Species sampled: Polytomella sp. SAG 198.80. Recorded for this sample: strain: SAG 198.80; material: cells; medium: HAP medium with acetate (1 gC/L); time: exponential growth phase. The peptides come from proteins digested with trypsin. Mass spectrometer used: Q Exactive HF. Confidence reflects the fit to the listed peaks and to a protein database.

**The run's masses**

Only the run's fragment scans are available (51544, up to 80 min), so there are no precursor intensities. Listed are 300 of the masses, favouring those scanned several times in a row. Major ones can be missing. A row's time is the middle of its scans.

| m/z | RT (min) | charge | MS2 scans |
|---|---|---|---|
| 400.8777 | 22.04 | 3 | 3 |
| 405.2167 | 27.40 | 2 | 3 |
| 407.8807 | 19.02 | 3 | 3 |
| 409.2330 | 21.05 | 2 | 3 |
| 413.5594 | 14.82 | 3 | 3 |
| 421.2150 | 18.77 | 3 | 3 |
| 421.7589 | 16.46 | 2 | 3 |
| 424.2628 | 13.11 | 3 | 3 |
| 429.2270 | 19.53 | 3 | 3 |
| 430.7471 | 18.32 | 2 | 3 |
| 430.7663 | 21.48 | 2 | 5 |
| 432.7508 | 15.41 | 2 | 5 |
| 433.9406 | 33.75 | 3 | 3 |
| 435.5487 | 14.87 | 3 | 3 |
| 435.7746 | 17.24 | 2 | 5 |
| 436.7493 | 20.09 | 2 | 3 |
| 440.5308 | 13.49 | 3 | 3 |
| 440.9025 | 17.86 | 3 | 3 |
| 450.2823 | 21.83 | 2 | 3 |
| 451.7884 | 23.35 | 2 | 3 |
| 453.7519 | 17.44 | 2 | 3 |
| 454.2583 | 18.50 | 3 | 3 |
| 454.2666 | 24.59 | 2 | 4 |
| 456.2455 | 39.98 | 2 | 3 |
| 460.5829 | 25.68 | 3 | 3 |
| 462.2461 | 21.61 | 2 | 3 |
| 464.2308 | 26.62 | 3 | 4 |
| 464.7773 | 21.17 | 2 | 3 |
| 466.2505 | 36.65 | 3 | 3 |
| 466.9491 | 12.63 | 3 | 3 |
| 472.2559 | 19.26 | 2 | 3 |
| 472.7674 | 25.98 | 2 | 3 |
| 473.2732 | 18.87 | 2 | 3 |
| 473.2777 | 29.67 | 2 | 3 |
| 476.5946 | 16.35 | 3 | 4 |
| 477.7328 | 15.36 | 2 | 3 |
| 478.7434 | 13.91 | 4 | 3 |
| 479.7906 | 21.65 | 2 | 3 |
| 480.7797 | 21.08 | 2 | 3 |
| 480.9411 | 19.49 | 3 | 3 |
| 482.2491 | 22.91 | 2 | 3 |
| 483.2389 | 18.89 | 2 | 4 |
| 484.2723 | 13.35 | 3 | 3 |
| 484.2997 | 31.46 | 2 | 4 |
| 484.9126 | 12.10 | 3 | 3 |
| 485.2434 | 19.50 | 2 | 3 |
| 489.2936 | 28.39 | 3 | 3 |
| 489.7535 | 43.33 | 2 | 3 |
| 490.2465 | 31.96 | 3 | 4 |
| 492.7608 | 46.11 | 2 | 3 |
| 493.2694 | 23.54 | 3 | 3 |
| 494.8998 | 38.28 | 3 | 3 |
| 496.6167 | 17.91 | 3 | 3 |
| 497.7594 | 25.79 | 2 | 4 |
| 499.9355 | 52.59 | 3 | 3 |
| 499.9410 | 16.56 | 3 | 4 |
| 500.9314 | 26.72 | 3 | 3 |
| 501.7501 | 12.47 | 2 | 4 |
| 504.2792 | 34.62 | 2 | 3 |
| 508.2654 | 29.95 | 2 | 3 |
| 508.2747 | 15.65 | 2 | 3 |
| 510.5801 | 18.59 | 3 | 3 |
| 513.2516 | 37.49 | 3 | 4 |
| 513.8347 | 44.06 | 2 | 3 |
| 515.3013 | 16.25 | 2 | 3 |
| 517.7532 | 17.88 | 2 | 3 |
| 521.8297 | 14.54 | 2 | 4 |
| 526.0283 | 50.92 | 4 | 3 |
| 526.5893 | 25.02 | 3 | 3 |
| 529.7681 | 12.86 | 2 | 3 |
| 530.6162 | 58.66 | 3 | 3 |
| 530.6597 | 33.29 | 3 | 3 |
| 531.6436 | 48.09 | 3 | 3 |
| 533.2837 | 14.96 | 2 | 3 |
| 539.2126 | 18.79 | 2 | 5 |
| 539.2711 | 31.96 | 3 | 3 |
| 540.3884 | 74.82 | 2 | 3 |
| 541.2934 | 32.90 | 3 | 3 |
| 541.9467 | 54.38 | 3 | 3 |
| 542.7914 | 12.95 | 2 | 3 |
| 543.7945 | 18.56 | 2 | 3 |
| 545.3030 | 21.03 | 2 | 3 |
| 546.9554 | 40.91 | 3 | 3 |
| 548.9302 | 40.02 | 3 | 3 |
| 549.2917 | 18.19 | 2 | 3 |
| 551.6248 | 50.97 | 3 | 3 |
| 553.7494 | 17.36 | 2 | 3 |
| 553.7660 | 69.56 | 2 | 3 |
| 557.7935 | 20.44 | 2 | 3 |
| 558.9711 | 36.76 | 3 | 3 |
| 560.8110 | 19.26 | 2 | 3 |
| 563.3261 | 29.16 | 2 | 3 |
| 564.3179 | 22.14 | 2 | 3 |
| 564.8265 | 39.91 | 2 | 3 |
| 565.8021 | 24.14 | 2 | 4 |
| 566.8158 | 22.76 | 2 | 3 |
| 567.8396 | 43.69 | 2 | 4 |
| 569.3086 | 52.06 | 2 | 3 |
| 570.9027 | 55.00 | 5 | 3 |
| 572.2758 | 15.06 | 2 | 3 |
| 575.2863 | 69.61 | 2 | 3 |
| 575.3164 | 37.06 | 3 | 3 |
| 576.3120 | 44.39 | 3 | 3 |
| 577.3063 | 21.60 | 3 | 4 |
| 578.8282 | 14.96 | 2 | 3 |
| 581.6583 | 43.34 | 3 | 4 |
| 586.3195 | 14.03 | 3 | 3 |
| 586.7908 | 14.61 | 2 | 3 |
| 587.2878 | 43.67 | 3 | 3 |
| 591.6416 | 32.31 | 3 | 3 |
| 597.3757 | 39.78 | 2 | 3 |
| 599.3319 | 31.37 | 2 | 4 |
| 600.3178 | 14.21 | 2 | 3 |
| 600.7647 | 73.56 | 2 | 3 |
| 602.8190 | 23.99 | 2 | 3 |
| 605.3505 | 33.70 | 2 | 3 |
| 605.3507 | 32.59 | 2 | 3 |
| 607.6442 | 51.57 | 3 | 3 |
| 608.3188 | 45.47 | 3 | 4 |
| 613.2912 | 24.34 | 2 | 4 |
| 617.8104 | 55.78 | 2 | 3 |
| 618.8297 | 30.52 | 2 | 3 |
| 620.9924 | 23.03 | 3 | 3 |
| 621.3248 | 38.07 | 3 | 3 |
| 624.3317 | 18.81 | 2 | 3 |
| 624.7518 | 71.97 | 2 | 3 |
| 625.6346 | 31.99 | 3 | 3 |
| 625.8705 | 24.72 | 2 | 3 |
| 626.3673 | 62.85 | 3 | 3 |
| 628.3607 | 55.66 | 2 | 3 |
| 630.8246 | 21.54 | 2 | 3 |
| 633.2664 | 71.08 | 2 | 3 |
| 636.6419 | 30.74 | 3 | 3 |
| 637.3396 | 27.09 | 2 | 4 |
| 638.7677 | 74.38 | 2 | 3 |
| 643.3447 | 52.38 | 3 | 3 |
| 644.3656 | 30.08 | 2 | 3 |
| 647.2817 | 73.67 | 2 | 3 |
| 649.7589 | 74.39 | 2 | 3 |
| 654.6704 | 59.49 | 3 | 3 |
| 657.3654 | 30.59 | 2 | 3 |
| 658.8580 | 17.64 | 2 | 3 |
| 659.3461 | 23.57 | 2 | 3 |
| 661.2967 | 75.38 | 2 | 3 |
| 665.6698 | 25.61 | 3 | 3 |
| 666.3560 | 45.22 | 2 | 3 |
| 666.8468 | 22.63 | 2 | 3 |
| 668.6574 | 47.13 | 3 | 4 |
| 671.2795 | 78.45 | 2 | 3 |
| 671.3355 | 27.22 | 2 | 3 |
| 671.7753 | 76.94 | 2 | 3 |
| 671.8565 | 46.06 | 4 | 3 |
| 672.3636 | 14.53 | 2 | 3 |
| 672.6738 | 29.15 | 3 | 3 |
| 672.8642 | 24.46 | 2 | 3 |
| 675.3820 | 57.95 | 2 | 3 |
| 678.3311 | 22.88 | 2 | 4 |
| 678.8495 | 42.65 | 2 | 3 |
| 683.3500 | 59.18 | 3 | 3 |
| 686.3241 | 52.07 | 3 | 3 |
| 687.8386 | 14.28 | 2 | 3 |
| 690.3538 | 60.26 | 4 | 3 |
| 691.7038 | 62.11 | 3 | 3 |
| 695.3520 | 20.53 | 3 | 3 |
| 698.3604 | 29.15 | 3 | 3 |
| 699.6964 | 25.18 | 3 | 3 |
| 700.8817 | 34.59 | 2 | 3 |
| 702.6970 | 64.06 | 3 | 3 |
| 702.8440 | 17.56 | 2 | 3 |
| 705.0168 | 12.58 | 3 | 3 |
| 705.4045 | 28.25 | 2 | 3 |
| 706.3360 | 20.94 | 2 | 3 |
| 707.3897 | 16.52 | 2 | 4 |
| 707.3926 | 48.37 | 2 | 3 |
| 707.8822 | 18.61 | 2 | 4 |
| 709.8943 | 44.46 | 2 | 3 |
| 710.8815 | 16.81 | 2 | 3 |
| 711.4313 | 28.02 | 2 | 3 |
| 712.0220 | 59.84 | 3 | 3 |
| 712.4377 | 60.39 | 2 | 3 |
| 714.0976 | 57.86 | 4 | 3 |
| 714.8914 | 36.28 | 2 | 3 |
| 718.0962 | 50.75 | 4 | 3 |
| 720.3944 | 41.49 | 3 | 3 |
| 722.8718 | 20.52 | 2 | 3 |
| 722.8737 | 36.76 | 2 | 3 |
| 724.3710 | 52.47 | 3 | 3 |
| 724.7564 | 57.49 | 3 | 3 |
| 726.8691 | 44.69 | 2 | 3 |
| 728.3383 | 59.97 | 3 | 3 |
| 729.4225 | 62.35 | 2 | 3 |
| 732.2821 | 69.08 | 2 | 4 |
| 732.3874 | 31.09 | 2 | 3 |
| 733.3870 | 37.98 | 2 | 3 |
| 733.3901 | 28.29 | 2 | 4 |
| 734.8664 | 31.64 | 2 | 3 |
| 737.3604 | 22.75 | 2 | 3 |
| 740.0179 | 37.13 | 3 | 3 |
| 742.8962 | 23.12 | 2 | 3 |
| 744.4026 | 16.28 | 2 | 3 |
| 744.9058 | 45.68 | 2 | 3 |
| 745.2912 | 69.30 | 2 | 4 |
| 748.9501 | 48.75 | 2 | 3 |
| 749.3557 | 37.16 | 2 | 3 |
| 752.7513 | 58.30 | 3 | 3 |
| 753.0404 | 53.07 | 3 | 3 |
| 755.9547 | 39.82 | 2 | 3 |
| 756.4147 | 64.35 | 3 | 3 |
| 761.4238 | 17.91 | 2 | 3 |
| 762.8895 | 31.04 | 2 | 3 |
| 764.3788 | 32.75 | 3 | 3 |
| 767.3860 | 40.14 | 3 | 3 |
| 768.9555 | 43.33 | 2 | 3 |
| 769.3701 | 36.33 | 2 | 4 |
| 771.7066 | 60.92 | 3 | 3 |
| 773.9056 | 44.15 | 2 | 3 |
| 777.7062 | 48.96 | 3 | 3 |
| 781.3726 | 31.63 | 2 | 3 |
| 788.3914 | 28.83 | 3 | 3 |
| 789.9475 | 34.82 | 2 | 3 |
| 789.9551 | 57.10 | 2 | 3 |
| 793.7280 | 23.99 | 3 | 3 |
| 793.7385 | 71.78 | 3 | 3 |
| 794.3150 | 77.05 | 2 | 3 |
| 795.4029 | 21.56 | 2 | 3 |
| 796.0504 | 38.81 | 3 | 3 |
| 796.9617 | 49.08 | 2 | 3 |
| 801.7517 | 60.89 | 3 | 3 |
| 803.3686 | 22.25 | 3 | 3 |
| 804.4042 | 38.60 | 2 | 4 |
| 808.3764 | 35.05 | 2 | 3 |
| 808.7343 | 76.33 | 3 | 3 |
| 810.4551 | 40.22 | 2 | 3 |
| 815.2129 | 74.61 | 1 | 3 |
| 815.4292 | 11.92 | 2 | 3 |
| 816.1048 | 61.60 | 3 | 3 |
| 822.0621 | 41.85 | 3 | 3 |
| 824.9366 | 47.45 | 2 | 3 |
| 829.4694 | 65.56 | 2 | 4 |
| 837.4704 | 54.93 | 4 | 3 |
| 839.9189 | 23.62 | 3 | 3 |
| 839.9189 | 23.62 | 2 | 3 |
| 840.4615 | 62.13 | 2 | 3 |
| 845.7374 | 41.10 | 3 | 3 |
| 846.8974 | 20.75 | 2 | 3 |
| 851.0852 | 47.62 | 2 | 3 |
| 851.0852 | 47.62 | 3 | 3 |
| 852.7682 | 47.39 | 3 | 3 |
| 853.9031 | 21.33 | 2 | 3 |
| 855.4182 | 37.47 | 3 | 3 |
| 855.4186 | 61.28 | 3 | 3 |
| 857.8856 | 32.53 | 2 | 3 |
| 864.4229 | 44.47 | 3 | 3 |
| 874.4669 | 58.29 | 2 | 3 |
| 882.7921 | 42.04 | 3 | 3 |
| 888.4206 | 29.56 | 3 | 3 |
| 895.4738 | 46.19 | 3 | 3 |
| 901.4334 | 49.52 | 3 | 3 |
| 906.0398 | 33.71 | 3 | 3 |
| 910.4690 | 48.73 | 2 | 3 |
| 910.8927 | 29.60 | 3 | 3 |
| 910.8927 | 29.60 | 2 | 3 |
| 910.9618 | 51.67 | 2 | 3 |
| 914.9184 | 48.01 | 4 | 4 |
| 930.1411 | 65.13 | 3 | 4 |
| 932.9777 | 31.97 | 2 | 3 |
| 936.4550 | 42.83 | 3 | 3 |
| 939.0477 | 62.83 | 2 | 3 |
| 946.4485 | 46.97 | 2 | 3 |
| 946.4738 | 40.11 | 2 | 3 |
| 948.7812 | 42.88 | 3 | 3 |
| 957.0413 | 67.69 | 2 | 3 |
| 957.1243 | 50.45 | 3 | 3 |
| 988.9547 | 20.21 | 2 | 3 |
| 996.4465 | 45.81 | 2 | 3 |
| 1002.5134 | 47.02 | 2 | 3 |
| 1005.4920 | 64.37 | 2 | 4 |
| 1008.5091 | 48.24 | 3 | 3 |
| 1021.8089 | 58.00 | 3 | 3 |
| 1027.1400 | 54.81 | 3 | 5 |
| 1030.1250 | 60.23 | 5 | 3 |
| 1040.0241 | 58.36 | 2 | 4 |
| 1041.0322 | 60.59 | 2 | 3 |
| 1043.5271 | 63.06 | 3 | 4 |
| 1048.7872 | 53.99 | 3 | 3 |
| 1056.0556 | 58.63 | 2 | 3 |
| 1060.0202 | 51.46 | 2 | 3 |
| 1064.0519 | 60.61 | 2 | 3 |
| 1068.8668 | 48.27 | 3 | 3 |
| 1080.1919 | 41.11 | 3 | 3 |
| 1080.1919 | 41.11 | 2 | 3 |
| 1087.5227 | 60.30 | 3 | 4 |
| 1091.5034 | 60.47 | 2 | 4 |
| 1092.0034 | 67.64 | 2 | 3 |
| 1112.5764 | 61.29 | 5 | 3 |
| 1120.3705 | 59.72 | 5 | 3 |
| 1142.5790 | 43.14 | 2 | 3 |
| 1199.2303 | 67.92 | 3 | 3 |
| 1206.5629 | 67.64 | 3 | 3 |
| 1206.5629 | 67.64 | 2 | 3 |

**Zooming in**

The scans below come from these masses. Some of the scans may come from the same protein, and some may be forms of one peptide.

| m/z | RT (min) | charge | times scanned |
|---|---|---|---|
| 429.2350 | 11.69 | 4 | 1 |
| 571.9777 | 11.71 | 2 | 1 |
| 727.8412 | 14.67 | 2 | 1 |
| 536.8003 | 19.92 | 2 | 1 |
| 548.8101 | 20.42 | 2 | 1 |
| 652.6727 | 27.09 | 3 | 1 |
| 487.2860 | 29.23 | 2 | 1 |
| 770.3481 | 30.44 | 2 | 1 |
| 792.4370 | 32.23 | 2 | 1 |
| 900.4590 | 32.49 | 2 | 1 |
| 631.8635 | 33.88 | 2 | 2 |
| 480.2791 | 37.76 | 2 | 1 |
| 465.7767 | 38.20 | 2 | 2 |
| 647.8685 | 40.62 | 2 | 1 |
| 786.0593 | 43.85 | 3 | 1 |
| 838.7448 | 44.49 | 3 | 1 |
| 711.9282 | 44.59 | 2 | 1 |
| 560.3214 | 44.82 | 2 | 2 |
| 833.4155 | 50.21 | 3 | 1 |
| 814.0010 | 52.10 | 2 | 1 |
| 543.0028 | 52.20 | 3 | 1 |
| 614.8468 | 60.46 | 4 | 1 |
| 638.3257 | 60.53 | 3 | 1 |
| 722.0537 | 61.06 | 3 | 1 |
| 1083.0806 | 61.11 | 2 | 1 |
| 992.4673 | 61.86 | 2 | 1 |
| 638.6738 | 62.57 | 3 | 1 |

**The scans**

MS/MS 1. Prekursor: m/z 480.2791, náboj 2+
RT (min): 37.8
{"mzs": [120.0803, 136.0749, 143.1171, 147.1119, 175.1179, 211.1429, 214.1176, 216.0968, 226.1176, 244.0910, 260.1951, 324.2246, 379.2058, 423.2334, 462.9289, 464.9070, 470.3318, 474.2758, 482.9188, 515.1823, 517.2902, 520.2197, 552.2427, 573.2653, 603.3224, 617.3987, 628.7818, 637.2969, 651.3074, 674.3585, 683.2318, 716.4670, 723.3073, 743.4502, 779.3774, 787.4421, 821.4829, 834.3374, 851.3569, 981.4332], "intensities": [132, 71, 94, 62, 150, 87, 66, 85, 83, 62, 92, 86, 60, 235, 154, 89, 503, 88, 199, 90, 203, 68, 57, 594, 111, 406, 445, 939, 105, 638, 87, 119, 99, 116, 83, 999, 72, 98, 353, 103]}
Sequence: NEVFPLLK (almost certain, 99%)
Fragment matches:
120.0803: immonium F
147.1119: y1+
216.0968: a2+
244.0910: b2+
260.1951: y2+
470.3318: y4+
617.3987: y5+
716.4670: y6+

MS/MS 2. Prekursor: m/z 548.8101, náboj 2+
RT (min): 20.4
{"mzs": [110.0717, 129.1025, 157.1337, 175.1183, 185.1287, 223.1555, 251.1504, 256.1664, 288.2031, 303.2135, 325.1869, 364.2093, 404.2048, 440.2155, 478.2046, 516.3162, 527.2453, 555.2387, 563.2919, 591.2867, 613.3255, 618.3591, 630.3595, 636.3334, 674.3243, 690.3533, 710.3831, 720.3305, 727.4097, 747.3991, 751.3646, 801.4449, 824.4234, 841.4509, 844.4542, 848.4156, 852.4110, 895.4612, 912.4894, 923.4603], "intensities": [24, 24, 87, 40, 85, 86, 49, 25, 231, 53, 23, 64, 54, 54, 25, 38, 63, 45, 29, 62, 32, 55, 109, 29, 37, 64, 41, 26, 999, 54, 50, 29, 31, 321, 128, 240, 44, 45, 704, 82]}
Sequence: ALANPNLDIR (almost certain, 99%)
Fragment matches:
157.1337: a2+
175.1183: y1+
185.1287: b2+
256.1664: b3+
288.2031: y2+
325.1869: int(PNL)
364.2093: y6++
440.2155: int(PNLD)
516.3162: y4+
563.2919: b6-H2O+
613.3255: y5-NH3+
630.3595: y5+
710.3831: y6-NH3+
727.4097: y6+
824.4234: y7-NH3+
841.4509: y7+
895.4612: y8-NH3+
912.4894: y8+

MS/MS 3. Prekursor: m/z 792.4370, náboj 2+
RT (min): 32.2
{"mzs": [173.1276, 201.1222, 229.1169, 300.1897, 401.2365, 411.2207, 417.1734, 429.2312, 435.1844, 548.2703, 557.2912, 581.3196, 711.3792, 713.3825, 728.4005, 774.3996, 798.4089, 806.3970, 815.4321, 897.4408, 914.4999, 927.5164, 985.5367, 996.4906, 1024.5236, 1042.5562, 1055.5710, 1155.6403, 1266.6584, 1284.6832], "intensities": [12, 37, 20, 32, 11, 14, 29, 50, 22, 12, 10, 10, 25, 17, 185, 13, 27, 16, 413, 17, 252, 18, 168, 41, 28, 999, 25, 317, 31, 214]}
Sequence: SLVEIGAVSPSQLQR (almost certain, 99%)
Fragment matches:
173.1276: a2+
201.1222: b2+
229.1169: int(VE)
300.1897: b3+
401.2365: a4+
411.2207: b4-H2O+
429.2312: b4+
711.3792: y6-NH3+
728.4005: y6+
798.4089: y7-NH3+
815.4321: y7+
914.4999: y8+
985.5367: y9+
1042.5562: y10+
1155.6403: y11+
1284.6832: y12+

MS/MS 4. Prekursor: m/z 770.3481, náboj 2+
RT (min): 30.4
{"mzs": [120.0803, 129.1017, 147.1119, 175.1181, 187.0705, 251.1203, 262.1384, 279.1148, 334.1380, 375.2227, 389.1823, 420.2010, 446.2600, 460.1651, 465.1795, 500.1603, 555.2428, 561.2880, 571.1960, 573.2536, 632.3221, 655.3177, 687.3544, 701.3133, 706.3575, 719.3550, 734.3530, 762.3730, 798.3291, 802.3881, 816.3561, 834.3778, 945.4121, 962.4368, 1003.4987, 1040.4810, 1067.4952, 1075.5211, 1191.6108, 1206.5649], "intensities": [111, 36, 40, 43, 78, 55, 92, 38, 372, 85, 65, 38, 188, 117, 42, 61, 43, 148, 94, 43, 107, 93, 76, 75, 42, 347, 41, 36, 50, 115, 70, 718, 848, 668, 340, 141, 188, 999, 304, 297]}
Sequence: GEFMLQDSADAIDK (almost certain, 99%)
Fragment matches:
120.0803: immonium F
129.1017: y1-H2O+
147.1119: y1+
187.0705: b2+
251.1203: int(FM-CO)
262.1384: y2+
279.1148: int(FM)
334.1380: b3+
375.2227: y3+
446.2600: y4+
465.1795: b4+
561.2880: y5+
632.3221: y6+
719.3550: y7+
834.3778: y8+
945.4121: y9-NH3+
962.4368: y9+
1075.5211: y10+
1206.5649: y11+

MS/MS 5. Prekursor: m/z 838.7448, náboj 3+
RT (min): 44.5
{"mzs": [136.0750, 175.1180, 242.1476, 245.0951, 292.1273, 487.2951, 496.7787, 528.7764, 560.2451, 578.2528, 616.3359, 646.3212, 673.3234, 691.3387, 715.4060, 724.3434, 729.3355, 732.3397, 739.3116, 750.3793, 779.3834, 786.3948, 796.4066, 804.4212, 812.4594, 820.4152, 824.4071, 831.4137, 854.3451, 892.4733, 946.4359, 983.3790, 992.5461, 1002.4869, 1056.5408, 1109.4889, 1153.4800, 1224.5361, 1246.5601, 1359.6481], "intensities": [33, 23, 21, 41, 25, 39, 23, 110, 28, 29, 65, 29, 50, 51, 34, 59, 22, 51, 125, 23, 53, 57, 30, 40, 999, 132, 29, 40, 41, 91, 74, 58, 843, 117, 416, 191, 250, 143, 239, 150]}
Sequence: LSAQQYLFSYQEPM(ox)PVEQLAR (highly likely, 90%)
Fragment matches:
136.0750: immonium Y
175.1180: y1+
487.2951: y4+
496.7787: y9-CH4SO++
528.7764: y9++
616.3359: y5+
673.3234: b6-H2O+
691.3387: b6+
715.4060: y6+
804.4212: b7+
812.4594: y7+
992.5461: y9-CH4SO+
1056.5408: y9+

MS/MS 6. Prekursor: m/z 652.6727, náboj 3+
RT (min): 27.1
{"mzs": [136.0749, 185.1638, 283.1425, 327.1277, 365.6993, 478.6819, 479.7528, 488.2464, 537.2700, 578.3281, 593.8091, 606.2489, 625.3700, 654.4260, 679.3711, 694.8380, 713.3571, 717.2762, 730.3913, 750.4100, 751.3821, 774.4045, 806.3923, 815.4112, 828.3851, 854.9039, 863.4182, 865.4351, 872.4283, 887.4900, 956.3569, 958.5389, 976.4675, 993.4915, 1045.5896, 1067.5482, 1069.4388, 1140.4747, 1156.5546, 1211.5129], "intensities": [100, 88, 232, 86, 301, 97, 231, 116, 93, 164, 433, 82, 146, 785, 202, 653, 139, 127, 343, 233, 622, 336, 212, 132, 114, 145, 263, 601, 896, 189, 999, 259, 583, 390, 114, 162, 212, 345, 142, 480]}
Sequence: VINQLSDLDLDSPGASRR (highly likely, 90%)
Fragment matches:
185.1638: a2+
365.6993: y7++
479.7528: y9++
537.2700: y10++
593.8091: y11++
694.8380: y13++
713.3571: y7-NH3+
730.3913: y7+
751.3821: y14++
815.4112: y15++
828.3851: y8-NH3+
863.4182: y16-H2O++
872.4283: y16++

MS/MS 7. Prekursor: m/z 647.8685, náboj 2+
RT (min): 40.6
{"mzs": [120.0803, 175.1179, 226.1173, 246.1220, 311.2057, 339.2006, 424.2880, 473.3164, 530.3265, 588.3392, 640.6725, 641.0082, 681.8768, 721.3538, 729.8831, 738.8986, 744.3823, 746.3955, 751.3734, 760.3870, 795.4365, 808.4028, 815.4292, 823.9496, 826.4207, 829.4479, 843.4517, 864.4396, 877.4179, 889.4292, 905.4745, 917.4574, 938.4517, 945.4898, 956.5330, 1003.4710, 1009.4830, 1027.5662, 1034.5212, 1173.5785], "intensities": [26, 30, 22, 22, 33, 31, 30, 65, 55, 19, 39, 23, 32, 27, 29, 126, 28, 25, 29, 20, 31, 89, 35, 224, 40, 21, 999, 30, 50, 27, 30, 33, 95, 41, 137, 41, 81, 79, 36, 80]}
Sequence: LGPALPTDILER (almost certain, 99%)
Fragment matches:
175.1179: y1+
226.1173: int(GPA)
311.2057: a4+
339.2006: b4+
530.3265: y4+
746.3955: y6+
826.4207: y7-NH3+
843.4517: y7+
956.5330: y8+
1027.5662: y9+

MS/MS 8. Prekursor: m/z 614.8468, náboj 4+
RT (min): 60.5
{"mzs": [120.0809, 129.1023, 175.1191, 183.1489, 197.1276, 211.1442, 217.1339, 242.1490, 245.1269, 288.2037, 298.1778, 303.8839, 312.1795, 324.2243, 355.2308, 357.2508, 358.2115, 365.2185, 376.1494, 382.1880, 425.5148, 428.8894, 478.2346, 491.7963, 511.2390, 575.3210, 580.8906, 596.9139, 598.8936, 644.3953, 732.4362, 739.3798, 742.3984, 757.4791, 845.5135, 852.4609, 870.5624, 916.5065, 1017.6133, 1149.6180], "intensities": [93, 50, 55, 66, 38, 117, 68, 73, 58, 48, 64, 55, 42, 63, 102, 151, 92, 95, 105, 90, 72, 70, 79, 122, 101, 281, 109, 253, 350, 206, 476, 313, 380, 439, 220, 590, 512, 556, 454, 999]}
Sequence: IKEEEILEPLIPSILANLEHR (highly likely, 90%)
Fragment matches:
175.1191: y1+
298.1778: int(IPS)
312.1795: y2+
575.3210: y10++
739.3798: y6+
742.3984: b6+
852.4609: y7+
1149.6180: y10+
Looks chimeric with: LPFLLSLSPLK (2+), giving b2+ 211.1442, y3+ 357.2508, b3+ 358.2115, y6+ 644.3953, y7+ 757.4791, y8+ 870.5624

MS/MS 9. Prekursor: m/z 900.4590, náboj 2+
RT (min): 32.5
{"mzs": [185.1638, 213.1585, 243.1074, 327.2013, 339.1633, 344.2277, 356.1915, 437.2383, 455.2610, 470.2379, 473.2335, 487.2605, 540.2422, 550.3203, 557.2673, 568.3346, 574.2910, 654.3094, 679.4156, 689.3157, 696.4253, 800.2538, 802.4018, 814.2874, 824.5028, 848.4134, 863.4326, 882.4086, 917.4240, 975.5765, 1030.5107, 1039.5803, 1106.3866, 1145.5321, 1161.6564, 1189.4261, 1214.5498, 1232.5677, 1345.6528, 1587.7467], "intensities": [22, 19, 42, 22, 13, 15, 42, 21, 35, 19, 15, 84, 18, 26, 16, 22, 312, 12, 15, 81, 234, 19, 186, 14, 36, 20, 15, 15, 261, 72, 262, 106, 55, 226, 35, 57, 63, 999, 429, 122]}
Sequence: VINQLSDLDLDSPGASR (almost certain, 99%)
Fragment matches:
185.1638: a2+
213.1585: b2+
243.1074: int(NQ)
327.2013: b3+
356.1915: int(INQ)
455.2610: b4+
470.2379: y5-NH3+
487.2605: y5+
557.2673: y6-NH3+
568.3346: b5+
574.2910: y6+
689.3157: y7+
802.4018: y8+
917.4240: y9+
1030.5107: y10+
1145.5321: y11+
1214.5498: y12-H2O+
1232.5677: y12+
1345.6528: y13+
1587.7467: y15+

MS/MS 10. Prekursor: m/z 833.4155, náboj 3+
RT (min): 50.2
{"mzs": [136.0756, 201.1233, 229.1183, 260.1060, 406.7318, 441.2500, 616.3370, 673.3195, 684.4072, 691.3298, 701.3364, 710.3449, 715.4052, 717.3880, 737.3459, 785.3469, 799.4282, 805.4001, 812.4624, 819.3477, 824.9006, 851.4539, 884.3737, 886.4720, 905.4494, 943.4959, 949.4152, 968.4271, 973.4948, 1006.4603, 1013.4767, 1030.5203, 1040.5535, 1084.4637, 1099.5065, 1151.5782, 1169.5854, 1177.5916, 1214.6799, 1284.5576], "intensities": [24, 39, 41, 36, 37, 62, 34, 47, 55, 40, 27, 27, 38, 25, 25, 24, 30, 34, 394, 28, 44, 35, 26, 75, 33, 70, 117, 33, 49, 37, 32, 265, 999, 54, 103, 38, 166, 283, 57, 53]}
Against scan 5, the neutral mass is about 15.99 Da lighter. Recurring here: that scan's b6+, y5+, y6+ and y7+. Shifted by that mass: scan 5's y9+ to 1040.5535.
Sequence: LSAQQYLFSYQEPMPVEQLAR (highly likely, 90%)
Fragment matches:
136.0756: immonium Y
201.1233: b2+
229.1183: int(VE)
406.7318: y7++
616.3370: y5+
673.3195: b6-H2O+
691.3298: b6+
715.4052: y6+
812.4624: y7+
943.4959: y8+
1040.5535: y9+
1151.5782: y10-H2O+
1169.5854: y10+

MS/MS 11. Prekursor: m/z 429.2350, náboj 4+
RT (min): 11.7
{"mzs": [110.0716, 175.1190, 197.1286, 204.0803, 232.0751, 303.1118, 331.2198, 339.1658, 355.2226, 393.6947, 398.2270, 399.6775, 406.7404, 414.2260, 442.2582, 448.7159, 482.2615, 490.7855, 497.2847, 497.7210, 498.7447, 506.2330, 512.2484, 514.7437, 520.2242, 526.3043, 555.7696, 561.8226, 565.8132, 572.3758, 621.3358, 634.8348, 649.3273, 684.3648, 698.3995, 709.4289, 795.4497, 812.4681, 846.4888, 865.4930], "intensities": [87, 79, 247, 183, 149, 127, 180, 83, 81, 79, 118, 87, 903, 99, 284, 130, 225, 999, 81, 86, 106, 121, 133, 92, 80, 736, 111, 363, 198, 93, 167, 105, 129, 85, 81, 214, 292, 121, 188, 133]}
Sequence: ELNVQHFHHQVVVK (highly likely, 90%)
Fragment matches:
110.0716: immonium H
339.1658: b3-H2O+
355.2226: y6++
497.2847: y8++
565.8132: y9++
572.3758: y5+
621.3358: y10-NH3++
709.4289: y6+
846.4888: y7+

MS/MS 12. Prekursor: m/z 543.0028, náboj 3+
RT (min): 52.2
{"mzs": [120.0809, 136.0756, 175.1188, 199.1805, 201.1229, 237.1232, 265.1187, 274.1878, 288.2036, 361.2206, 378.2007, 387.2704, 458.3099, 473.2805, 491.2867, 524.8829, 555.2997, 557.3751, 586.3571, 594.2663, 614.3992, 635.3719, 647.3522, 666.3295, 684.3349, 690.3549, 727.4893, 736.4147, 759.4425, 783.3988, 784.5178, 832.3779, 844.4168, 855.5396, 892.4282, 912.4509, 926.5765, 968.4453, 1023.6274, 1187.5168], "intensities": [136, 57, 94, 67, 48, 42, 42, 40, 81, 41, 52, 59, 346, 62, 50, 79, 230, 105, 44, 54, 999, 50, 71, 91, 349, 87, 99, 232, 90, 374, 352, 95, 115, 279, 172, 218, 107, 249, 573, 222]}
Sequence: ILTYLPAAGLGVAIVR (almost certain, 99%)
Fragment matches:
136.0756: immonium Y
175.1188: y1+
199.1805: a2+
237.1232: int(TY-CO)
265.1187: int(TY)
274.1878: y2+
378.2007: int(LTY)
387.2704: y3+
458.3099: y4+
473.2805: b4-H2O+
491.2867: b4+
557.3751: y5+
586.3571: b5-H2O+
614.3992: y6+
727.4893: y7+
855.5396: y9+
926.5765: y10+
1023.6274: y11+

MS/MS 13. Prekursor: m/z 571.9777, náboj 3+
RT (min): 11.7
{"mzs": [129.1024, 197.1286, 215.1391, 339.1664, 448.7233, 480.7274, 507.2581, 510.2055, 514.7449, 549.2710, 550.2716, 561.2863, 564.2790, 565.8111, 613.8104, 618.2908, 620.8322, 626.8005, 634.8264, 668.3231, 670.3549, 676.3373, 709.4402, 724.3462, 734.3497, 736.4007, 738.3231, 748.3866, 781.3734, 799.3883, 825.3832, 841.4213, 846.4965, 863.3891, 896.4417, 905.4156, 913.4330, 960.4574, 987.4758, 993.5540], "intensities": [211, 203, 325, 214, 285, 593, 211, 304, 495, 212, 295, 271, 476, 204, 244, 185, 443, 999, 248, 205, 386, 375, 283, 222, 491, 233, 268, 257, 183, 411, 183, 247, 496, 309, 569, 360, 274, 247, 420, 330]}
The same neutral mass as scan 11, at another charge and at about the same time. Recurring here: that scan's y6+, y7+ and y9++.
Sequence: ELNVQHFHHQVVVK (highly likely, 90%)
Fragment matches:
129.1024: y1-H2O+
215.1391: a2+
339.1664: b3-H2O+
565.8111: y9++
626.8005: b10-H2O++
676.3373: b11-H2O++
709.4402: y6+
736.4007: y12++
846.4965: y7+
987.4758: b8-H2O+
993.5540: y8+

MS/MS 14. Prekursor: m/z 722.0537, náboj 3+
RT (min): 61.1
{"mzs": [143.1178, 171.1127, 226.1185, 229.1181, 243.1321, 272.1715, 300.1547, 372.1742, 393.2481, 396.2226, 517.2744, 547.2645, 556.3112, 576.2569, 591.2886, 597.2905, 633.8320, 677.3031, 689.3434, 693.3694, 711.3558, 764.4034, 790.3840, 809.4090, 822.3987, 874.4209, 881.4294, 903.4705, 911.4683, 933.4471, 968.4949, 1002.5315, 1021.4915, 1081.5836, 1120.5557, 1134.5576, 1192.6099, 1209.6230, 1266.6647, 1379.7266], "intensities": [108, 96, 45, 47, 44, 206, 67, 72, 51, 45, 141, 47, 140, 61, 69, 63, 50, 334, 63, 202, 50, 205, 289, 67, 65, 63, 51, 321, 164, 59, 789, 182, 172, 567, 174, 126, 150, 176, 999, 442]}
Sequence: AVATALEELGQLGFAHYFVK (almost certain, 99%)
Fragment matches:
143.1178: a2+
171.1127: b2+
243.1321: int(LE)
300.1547: int(ELG)
372.1742: int(LEE)
393.2481: y3+
396.2226: b5-H2O+
547.2645: int(HYFV)
556.3112: y4+
633.8320: y11++
693.3694: y5+
764.4034: y6+
911.4683: y7+
968.4949: y8+
1081.5836: y9+
1192.6099: y10-NH3+
1209.6230: y10+
1266.6647: y11+
1379.7266: y12+

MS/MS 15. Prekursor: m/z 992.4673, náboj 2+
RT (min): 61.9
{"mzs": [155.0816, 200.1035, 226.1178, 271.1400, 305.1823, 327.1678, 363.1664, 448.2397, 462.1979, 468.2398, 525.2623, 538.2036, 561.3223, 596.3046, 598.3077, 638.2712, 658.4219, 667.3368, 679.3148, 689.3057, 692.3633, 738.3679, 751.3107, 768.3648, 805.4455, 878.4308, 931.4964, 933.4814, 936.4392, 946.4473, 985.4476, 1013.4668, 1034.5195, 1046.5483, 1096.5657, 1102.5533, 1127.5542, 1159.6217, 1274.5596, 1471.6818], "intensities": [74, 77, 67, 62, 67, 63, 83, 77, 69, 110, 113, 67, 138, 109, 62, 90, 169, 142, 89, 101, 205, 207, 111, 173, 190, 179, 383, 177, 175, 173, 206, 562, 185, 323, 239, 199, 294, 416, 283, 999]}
Sequence: GPATWEDMYQLMLETAK (almost certain, 99%)
Fragment matches:
155.0816: b2+
226.1178: b3+
327.1678: b4+
448.2397: y4+
561.3223: y5+
692.3633: y6+
805.4455: y7+
1096.5657: y9+
1274.5596: b11-H2O+
1471.6818: y12+

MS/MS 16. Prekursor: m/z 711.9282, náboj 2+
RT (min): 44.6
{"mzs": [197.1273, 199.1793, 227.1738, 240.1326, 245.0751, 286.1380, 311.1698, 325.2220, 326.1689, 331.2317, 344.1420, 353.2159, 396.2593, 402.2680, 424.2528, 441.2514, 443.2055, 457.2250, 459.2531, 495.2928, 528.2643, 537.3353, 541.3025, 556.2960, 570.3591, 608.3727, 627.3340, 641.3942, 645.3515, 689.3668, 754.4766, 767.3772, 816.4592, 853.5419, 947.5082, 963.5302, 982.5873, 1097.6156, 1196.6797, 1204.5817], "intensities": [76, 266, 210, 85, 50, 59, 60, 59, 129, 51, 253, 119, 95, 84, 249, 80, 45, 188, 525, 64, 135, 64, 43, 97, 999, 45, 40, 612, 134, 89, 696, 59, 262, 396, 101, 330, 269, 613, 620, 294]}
Sequence: LIVDEVLAPAALAK (almost certain, 99%)
Fragment matches:
199.1793: a2+
227.1738: b2+
240.1326: int(APA)
245.0751: int(DE)
311.1698: int(APAA)
331.2317: y3+
344.1420: int(VDE)
353.2159: int(LAPA)
402.2680: y4+
424.2528: int(PAALA)
457.2250: int(IVDE)
570.3591: y6+
641.3942: y7+
754.4766: y8+
853.5419: y9+
982.5873: y10+
1097.6156: y11+
1196.6797: y12+

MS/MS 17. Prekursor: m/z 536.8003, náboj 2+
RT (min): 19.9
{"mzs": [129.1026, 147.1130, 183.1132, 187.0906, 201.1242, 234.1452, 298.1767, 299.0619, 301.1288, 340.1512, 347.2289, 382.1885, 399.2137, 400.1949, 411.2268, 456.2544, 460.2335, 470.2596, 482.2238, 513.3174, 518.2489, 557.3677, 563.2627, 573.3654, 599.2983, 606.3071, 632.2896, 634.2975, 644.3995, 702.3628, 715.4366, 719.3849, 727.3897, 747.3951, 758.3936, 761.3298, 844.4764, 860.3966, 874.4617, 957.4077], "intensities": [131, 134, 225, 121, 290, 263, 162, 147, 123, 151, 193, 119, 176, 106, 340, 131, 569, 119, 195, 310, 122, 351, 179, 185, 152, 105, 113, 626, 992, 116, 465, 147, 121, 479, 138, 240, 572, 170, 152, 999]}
Sequence: EVEAAIDVVK (almost certain, 99%)
Fragment matches:
129.1026: y1-H2O+
147.1130: y1+
201.1242: a2+
340.1512: b3-H2O+
482.2238: b5-H2O+
573.3654: y5+
644.3995: y6+
715.4366: y7+
844.4764: y8+

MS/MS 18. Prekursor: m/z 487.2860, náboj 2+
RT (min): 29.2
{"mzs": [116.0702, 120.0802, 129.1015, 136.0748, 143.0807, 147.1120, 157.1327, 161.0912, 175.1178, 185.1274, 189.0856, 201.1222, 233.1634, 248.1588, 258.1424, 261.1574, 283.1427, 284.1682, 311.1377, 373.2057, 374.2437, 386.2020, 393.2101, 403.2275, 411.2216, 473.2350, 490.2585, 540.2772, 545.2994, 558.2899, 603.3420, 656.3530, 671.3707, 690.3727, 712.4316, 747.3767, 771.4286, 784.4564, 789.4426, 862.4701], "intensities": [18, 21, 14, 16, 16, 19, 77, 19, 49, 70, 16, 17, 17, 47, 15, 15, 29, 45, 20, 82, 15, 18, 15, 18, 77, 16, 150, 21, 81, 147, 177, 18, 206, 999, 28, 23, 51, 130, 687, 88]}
Sequence: ALVSLSLDR (almost certain, 99%)
Fragment matches:
157.1327: a2+
175.1178: y1+
185.1274: b2+
201.1222: int(SL)
386.2020: y3-NH3+
403.2275: y3+
473.2350: y4-NH3+
490.2585: y4+
603.3420: y5+
690.3727: y6+
771.4286: y7-H2O+
789.4426: y7+
Looks chimeric with: STLLFYTK (2+), giving y1+ 147.1120, b2+ 189.0856, y2+ 248.1588, y3+ 411.2216, y4+ 558.2899, y5+ 671.3707, y6+ 784.4564

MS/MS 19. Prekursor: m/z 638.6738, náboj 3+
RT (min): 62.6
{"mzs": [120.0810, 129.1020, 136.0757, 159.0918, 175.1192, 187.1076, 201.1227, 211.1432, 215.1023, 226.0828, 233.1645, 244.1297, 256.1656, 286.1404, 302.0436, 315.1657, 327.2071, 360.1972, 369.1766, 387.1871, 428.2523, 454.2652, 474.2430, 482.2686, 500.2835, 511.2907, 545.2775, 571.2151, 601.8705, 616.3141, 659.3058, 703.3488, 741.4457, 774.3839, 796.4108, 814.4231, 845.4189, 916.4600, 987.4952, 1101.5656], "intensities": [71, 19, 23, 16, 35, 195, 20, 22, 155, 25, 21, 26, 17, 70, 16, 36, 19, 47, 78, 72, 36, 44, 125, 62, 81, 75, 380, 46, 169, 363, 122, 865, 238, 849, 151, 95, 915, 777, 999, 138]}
Sequence: DVATLTAAAIAAAASAANGGAR (almost certain, 99%)
Fragment matches:
175.1192: y1+
187.1076: a2+
215.1023: b2+
244.1297: int(TAA)
256.1656: int(AAI)
286.1404: b3+
315.1657: int(TAAA)
360.1972: y4+
369.1766: b4-H2O+
387.1871: b4+
474.2430: y5+
545.2775: y6+
616.3141: y7+
703.3488: y8+
774.3839: y9+
796.4108: b9-H2O+
814.4231: b9+
845.4189: y10+
916.4600: y11+
987.4952: y12+

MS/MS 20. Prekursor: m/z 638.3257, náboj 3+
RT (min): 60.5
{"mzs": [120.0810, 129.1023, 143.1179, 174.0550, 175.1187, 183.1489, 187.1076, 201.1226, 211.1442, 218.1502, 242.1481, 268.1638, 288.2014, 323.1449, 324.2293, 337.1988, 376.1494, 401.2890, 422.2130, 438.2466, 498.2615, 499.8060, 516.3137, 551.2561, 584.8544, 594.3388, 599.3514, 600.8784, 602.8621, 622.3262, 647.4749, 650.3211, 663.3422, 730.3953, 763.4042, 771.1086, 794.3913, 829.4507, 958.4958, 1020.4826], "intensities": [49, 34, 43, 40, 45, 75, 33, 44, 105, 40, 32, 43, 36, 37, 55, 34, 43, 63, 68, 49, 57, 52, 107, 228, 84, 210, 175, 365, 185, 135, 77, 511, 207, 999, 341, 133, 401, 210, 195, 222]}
Sequence: GGAHVEVLQEVMM(ox)DILR (highly likely, 95%)
Fragment matches:
175.1187: y1+
288.2014: y2+
323.1449: b4+
376.1494: int(M(ox)DI)
401.2890: y3+
422.2130: b5+
516.3137: y4+
551.2561: b6+
599.3514: y5-CH4SO+
622.3262: a7+
650.3211: b7+
663.3422: y5+
763.4042: b8+
794.3913: y6+
958.4958: y8-CH4SO+

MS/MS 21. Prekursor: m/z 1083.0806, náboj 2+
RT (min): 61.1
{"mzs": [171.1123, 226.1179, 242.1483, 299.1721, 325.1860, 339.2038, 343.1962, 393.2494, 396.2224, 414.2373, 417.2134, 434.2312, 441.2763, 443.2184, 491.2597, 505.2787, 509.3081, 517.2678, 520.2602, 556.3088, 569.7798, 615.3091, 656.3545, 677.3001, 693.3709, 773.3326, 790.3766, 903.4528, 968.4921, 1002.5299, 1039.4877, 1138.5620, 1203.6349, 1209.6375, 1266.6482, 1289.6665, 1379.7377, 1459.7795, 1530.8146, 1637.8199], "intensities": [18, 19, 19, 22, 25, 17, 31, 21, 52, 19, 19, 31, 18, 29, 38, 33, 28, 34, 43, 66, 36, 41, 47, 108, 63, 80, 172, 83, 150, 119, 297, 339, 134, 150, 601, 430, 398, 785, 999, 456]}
Sequence: AVATALEELGQLGFAHYFVK picked at isotope +1 (almost certain, 99%)
Fragment matches:
171.1123: b2+
242.1483: b3+
299.1721: int(LGQ)
325.1860: b4-H2O+
343.1962: b4+
393.2494: y3+
396.2224: b5-H2O+
414.2373: b5+
509.3081: b6-H2O+
556.3088: y4+
656.3545: b7+
693.3709: y5+
968.4921: y8+
1209.6375: y10+
1266.6482: y11+
1379.7377: y12+
1637.8199: y14+

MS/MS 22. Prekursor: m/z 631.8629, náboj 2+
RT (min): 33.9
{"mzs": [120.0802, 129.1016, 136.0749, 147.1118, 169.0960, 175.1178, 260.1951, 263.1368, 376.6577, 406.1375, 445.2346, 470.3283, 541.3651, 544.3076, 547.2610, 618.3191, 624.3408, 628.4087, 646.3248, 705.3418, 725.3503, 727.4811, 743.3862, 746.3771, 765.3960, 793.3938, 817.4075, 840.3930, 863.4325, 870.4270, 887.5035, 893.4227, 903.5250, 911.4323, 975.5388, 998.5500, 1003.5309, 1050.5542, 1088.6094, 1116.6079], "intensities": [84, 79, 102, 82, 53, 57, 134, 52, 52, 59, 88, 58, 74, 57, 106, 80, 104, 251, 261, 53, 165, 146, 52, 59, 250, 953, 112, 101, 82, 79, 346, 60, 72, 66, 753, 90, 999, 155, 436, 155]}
Compared with scan 1, the neutral mass is about 303.17 Da heavier. Shared peaks include that scan's y1+, y2+ and y4+. Shifted by that mass: that scan's b2+ to 547.2610 (b4+ here).
Sequence: FRNEVFPLLK (almost certain, 98%)
Fragment matches:
120.0802: immonium F
129.1016: y1-H2O+
147.1118: y1+
260.1951: y2+
470.3283: y4+
547.2610: b4+
646.3248: b5+
765.3960: a6+
793.3938: b6+
975.5388: a8+
1003.5309: b8+
1116.6079: b9+

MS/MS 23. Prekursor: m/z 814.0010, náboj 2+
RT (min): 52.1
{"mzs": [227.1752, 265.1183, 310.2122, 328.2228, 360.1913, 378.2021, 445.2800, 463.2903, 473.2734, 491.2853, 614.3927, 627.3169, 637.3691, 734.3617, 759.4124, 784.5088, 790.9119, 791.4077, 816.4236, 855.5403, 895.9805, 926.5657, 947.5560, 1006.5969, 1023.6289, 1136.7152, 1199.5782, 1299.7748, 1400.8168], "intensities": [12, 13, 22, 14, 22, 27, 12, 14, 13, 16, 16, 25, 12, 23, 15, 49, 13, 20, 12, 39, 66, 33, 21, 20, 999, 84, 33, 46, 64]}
The same neutral mass as scan 12, at another charge and at about the same time. The peaks in common include that scan's b4+, y6+, y9+ and y11+.
Sequence: ILTYLPAAGLGVAIVR (almost certain, 99%)
Fragment matches:
227.1752: b2+
265.1183: int(TY)
310.2122: b3-H2O+
328.2228: b3+
360.1913: int(LTY-H2O)
378.2021: int(LTY)
463.2903: a4+
473.2734: b4-H2O+
491.2853: b4+
614.3927: y6+
784.5088: y8+
855.5403: y9+
1006.5969: y11-NH3+
1023.6289: y11+
1136.7152: y12+
1299.7748: y13+
1400.8168: y14+

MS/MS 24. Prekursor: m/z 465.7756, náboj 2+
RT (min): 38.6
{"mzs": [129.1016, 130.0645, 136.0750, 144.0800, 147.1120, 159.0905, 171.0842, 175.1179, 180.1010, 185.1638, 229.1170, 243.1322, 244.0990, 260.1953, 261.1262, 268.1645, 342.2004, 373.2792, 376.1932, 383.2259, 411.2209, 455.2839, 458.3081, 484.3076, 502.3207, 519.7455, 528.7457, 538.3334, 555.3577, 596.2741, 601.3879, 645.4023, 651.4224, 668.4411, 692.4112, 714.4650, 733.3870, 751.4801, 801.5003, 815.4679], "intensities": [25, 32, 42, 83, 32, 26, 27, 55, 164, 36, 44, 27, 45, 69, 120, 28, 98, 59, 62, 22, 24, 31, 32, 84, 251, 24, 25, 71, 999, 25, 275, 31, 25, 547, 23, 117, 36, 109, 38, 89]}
Sequence: ESLVELLK (almost certain, 99%)
Fragment matches:
129.1016: y1-H2O+
147.1120: y1+
260.1953: y2+
342.2004: int(LVE)
373.2792: y3+
411.2209: b4-H2O+
455.2839: int(LVEL)
484.3076: y4-H2O+
502.3207: y4+
601.3879: y5+
714.4650: y6+
801.5003: y7+

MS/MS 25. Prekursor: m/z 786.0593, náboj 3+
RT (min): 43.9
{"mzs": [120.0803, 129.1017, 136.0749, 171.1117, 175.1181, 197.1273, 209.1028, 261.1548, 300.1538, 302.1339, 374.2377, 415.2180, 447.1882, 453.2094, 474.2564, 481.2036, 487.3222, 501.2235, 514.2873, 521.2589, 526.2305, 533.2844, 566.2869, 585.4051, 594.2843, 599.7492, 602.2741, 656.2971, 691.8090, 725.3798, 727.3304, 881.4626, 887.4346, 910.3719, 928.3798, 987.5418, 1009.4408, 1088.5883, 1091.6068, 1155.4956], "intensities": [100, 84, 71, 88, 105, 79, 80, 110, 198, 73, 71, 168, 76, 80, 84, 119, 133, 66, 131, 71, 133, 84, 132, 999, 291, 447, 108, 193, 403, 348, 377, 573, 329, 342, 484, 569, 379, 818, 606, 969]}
Sequence: LDDHISC(cam)SVAGLTSDANILINK (highly likely, 90%)
Fragment matches:
129.1017: y1-H2O+
171.1117: int(VA)
261.1548: y2+
374.2377: y3+
453.2094: a4+
481.2036: b4+
487.3222: y4+
566.2869: a5+
594.2843: b5+
910.3719: b8-H2O+
928.3798: b8+
987.5418: y9+
1009.4408: b9-H2O+
1088.5883: y10+
1155.4956: b11+

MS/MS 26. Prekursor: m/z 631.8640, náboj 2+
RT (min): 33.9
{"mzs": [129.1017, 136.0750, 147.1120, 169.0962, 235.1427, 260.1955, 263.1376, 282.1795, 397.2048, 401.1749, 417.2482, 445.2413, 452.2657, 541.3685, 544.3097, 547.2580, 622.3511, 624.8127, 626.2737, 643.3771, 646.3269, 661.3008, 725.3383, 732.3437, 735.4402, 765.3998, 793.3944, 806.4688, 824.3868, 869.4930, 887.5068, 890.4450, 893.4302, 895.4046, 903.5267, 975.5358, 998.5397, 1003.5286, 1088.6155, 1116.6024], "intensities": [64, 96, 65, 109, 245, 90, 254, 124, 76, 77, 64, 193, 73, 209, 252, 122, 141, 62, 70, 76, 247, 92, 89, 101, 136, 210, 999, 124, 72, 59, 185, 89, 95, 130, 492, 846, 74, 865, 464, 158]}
Same precursor as scan 22 and at about the same time. Shared peaks include that scan's b4+, b5+, b6+, b8+, y1+ and y2+.
Sequence: FRNEVFPLLK (almost certain, 99%)
Fragment matches:
129.1017: y1-H2O+
147.1120: y1+
260.1955: y2+
397.2048: b6++
547.2580: b4+
646.3269: b5+
765.3998: a6+
793.3944: b6+
890.4450: b7+
975.5358: a8+
1003.5286: b8+

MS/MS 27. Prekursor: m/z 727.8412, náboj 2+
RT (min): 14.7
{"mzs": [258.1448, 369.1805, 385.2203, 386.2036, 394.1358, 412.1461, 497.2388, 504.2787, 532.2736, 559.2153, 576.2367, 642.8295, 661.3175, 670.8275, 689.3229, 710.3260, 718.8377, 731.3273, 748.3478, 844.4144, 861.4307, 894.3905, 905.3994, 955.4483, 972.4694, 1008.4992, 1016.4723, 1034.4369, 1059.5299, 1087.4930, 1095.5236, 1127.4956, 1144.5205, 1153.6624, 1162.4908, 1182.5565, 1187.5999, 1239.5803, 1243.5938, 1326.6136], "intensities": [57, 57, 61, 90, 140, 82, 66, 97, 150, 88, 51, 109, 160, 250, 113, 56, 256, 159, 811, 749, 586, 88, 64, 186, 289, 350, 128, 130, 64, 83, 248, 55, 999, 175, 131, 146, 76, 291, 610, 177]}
Sequence: QSGSSFLSEEQQK (almost certain, 99%)
Fragment matches:
258.1448: y2-NH3+
385.2203: y3-H2O+
386.2036: y3-NH3+
532.2736: y4+
576.2367: b6-H2O+
661.3175: y5+
689.3229: b7-H2O+
718.8377: p-H2O++
731.3273: y6-NH3+
748.3478: y6+
844.4144: y7-NH3+
861.4307: y7+
905.3994: b9-H2O+
1008.4992: y8+
1034.4369: b10-H2O+
1095.5236: y9+
1162.4908: b11-H2O+
1182.5565: y10+
1239.5803: y11+
1326.6136: y12+
Looks chimeric with: IPVGDQPQDIESR (2+), giving y4+ 504.2787, y8+ 972.4694, y10+ 1144.5205, y11+ 1243.5938

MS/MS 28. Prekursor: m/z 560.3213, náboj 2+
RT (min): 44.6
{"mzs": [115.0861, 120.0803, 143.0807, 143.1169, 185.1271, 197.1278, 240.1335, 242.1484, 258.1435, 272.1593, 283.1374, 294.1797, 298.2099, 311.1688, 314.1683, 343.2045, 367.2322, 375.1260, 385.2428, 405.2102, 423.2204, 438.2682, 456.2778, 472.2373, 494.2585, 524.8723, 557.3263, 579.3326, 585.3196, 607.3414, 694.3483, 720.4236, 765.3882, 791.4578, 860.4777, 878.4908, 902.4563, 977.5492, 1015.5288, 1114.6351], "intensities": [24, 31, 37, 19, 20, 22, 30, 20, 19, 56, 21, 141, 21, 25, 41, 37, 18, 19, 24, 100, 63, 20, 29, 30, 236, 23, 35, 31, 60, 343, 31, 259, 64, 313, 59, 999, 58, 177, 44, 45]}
Sequence: AAVSAILAEFK (almost certain, 99%)
Fragment matches:
115.0861: a2+
120.0803: immonium F
143.0807: b2+
185.1271: int(AI)
240.1335: int(AVS-H2O)
242.1484: b3+
258.1435: int(AVS)
272.1593: int(SAI)
294.1797: y2+
298.2099: int(AIL)
311.1688: b4-H2O+
314.1683: int(LAE)
385.2428: int(SAIL)
405.2102: y3-H2O+
423.2204: y3+
494.2585: y4+
607.3414: y5+
720.4236: y6+
791.4578: y7+
860.4777: y8-H2O+
878.4908: y8+

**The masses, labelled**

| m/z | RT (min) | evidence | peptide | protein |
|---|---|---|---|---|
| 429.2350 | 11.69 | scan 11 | ELNVQHFHHQVVVK | MI domain-containing protein (A0A7S0VHJ9) |
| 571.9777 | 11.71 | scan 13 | ELNVQHFHHQVVVK | MI domain-containing protein (A0A7S0VHJ9) |
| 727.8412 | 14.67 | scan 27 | QSGSSFLSEEQQK | MI domain-containing protein (A0A7S0VHJ9) |
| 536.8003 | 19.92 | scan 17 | EVEAAIDVVK | Clathrin/coatomer adaptor adaptin-like N-terminal domain-containing protein (A0A7S0VJ97) |
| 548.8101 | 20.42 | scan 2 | ALANPNLDIR | Clathrin/coatomer adaptor adaptin-like N-terminal domain-containing protein (A0A7S0VJ97) |
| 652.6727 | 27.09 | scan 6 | VINQLSDLDLDSPGASRR | MI domain-containing protein (A0A7S0VHJ9) |
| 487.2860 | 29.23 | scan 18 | ALVSLSLDR | MI domain-containing protein (A0A7S0VHJ9) |
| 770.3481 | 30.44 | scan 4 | GEFMLQDSADAIDK | Clathrin/coatomer adaptor adaptin-like N-terminal domain-containing protein (A0A7S0VJ97) |
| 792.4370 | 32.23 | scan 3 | SLVEIGAVSPSQLQR | MI domain-containing protein (A0A7S0VHJ9) |
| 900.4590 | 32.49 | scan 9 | VINQLSDLDLDSPGASR | MI domain-containing protein (A0A7S0VHJ9) |
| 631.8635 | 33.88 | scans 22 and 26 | FRNEVFPLLK | MI domain-containing protein (A0A7S0VHJ9) |
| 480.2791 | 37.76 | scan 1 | NEVFPLLK | MI domain-containing protein (A0A7S0VHJ9) |
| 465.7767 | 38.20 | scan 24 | ESLVELLK | MI domain-containing protein (A0A7S0VHJ9) |
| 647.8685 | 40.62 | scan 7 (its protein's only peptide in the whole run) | LGPALPTDILER | STI1 domain-containing protein (A0A7S0YEQ0) (rests on one peptide) |
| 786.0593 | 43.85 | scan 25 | LDDHISC(cam)SVAGLTSDANILINK | Proteasome subunit alpha type (A0A7S0YDQ4) |
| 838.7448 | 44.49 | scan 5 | LSAQQYLFSYQEPM(ox)PVEQLAR | Proteasome subunit alpha type (A0A7S0YDQ4) |
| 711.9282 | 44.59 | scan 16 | LIVDEVLAPAALAK | MI domain-containing protein (A0A7S0VHJ9) |
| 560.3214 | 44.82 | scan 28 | AAVSAILAEFK | MI domain-containing protein (A0A7S0VHJ9) |
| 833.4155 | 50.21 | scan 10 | LSAQQYLFSYQEPMPVEQLAR | Proteasome subunit alpha type (A0A7S0YDQ4) |
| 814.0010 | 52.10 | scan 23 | ILTYLPAAGLGVAIVR | MI domain-containing protein (A0A7S0VHJ9) |
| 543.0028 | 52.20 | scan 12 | ILTYLPAAGLGVAIVR | MI domain-containing protein (A0A7S0VHJ9) |
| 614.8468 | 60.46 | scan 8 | IKEEEILEPLIPSILANLEHR | Clathrin/coatomer adaptor adaptin-like N-terminal domain-containing protein (A0A7S0VJ97) |
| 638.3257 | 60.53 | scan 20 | GGAHVEVLQEVMM(ox)DILR | Clathrin/coatomer adaptor adaptin-like N-terminal domain-containing protein (A0A7S0VJ97) |
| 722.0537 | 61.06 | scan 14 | AVATALEELGQLGFAHYFVK | MI domain-containing protein (A0A7S0VHJ9) |
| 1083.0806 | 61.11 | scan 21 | AVATALEELGQLGFAHYFVK picked at isotope +1 | MI domain-containing protein (A0A7S0VHJ9) |
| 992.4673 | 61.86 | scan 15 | GPATWEDMYQLMLETAK | Uncharacterized protein (A0A7S0YHY0) |
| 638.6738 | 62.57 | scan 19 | DVATLTAAAIAAAASAANGGAR | Uncharacterized protein (A0A7S0YHY0) |

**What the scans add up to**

- Scans 1, 3, 6, 9, 11, 12, 13, 14, 16, 18, 21, 22, 23, 24, 26, 27 and 28: 13 peptides of MI domain-containing protein (PPAR00522_LOCUS18291, A0A7S0VHJ9, Polytomella parva). These scans cover residues 4-16, 126-145, 266-276, 317-339, 344-371, 507-515, 573-602 and 657-670 of its 873 residues.
- Scans 2, 4, 8, 17 and 20: 5 peptides of Clathrin/coatomer adaptor adaptin-like N-terminal domain-containing protein (PPAR00522_LOCUS16771, A0A7S0VJ97, Polytomella parva). These scans cover residues 125-145, 166-179, 312-338 and 471-480 of its 501 residues.
- Scans 5, 10 and 25: 2 peptides of Proteasome subunit alpha type (PPAR00522_LOCUS1130, A0A7S0YDQ4, Polytomella parva). These scans cover residues 71-92 and 95-115 of its 258 residues.
- Scans 15 and 19: 2 peptides of Uncharacterized protein (PPAR00522_LOCUS12804, A0A7S0YHY0, Polytomella parva). These scans cover residues 26-47 and 253-269 of its 545 residues.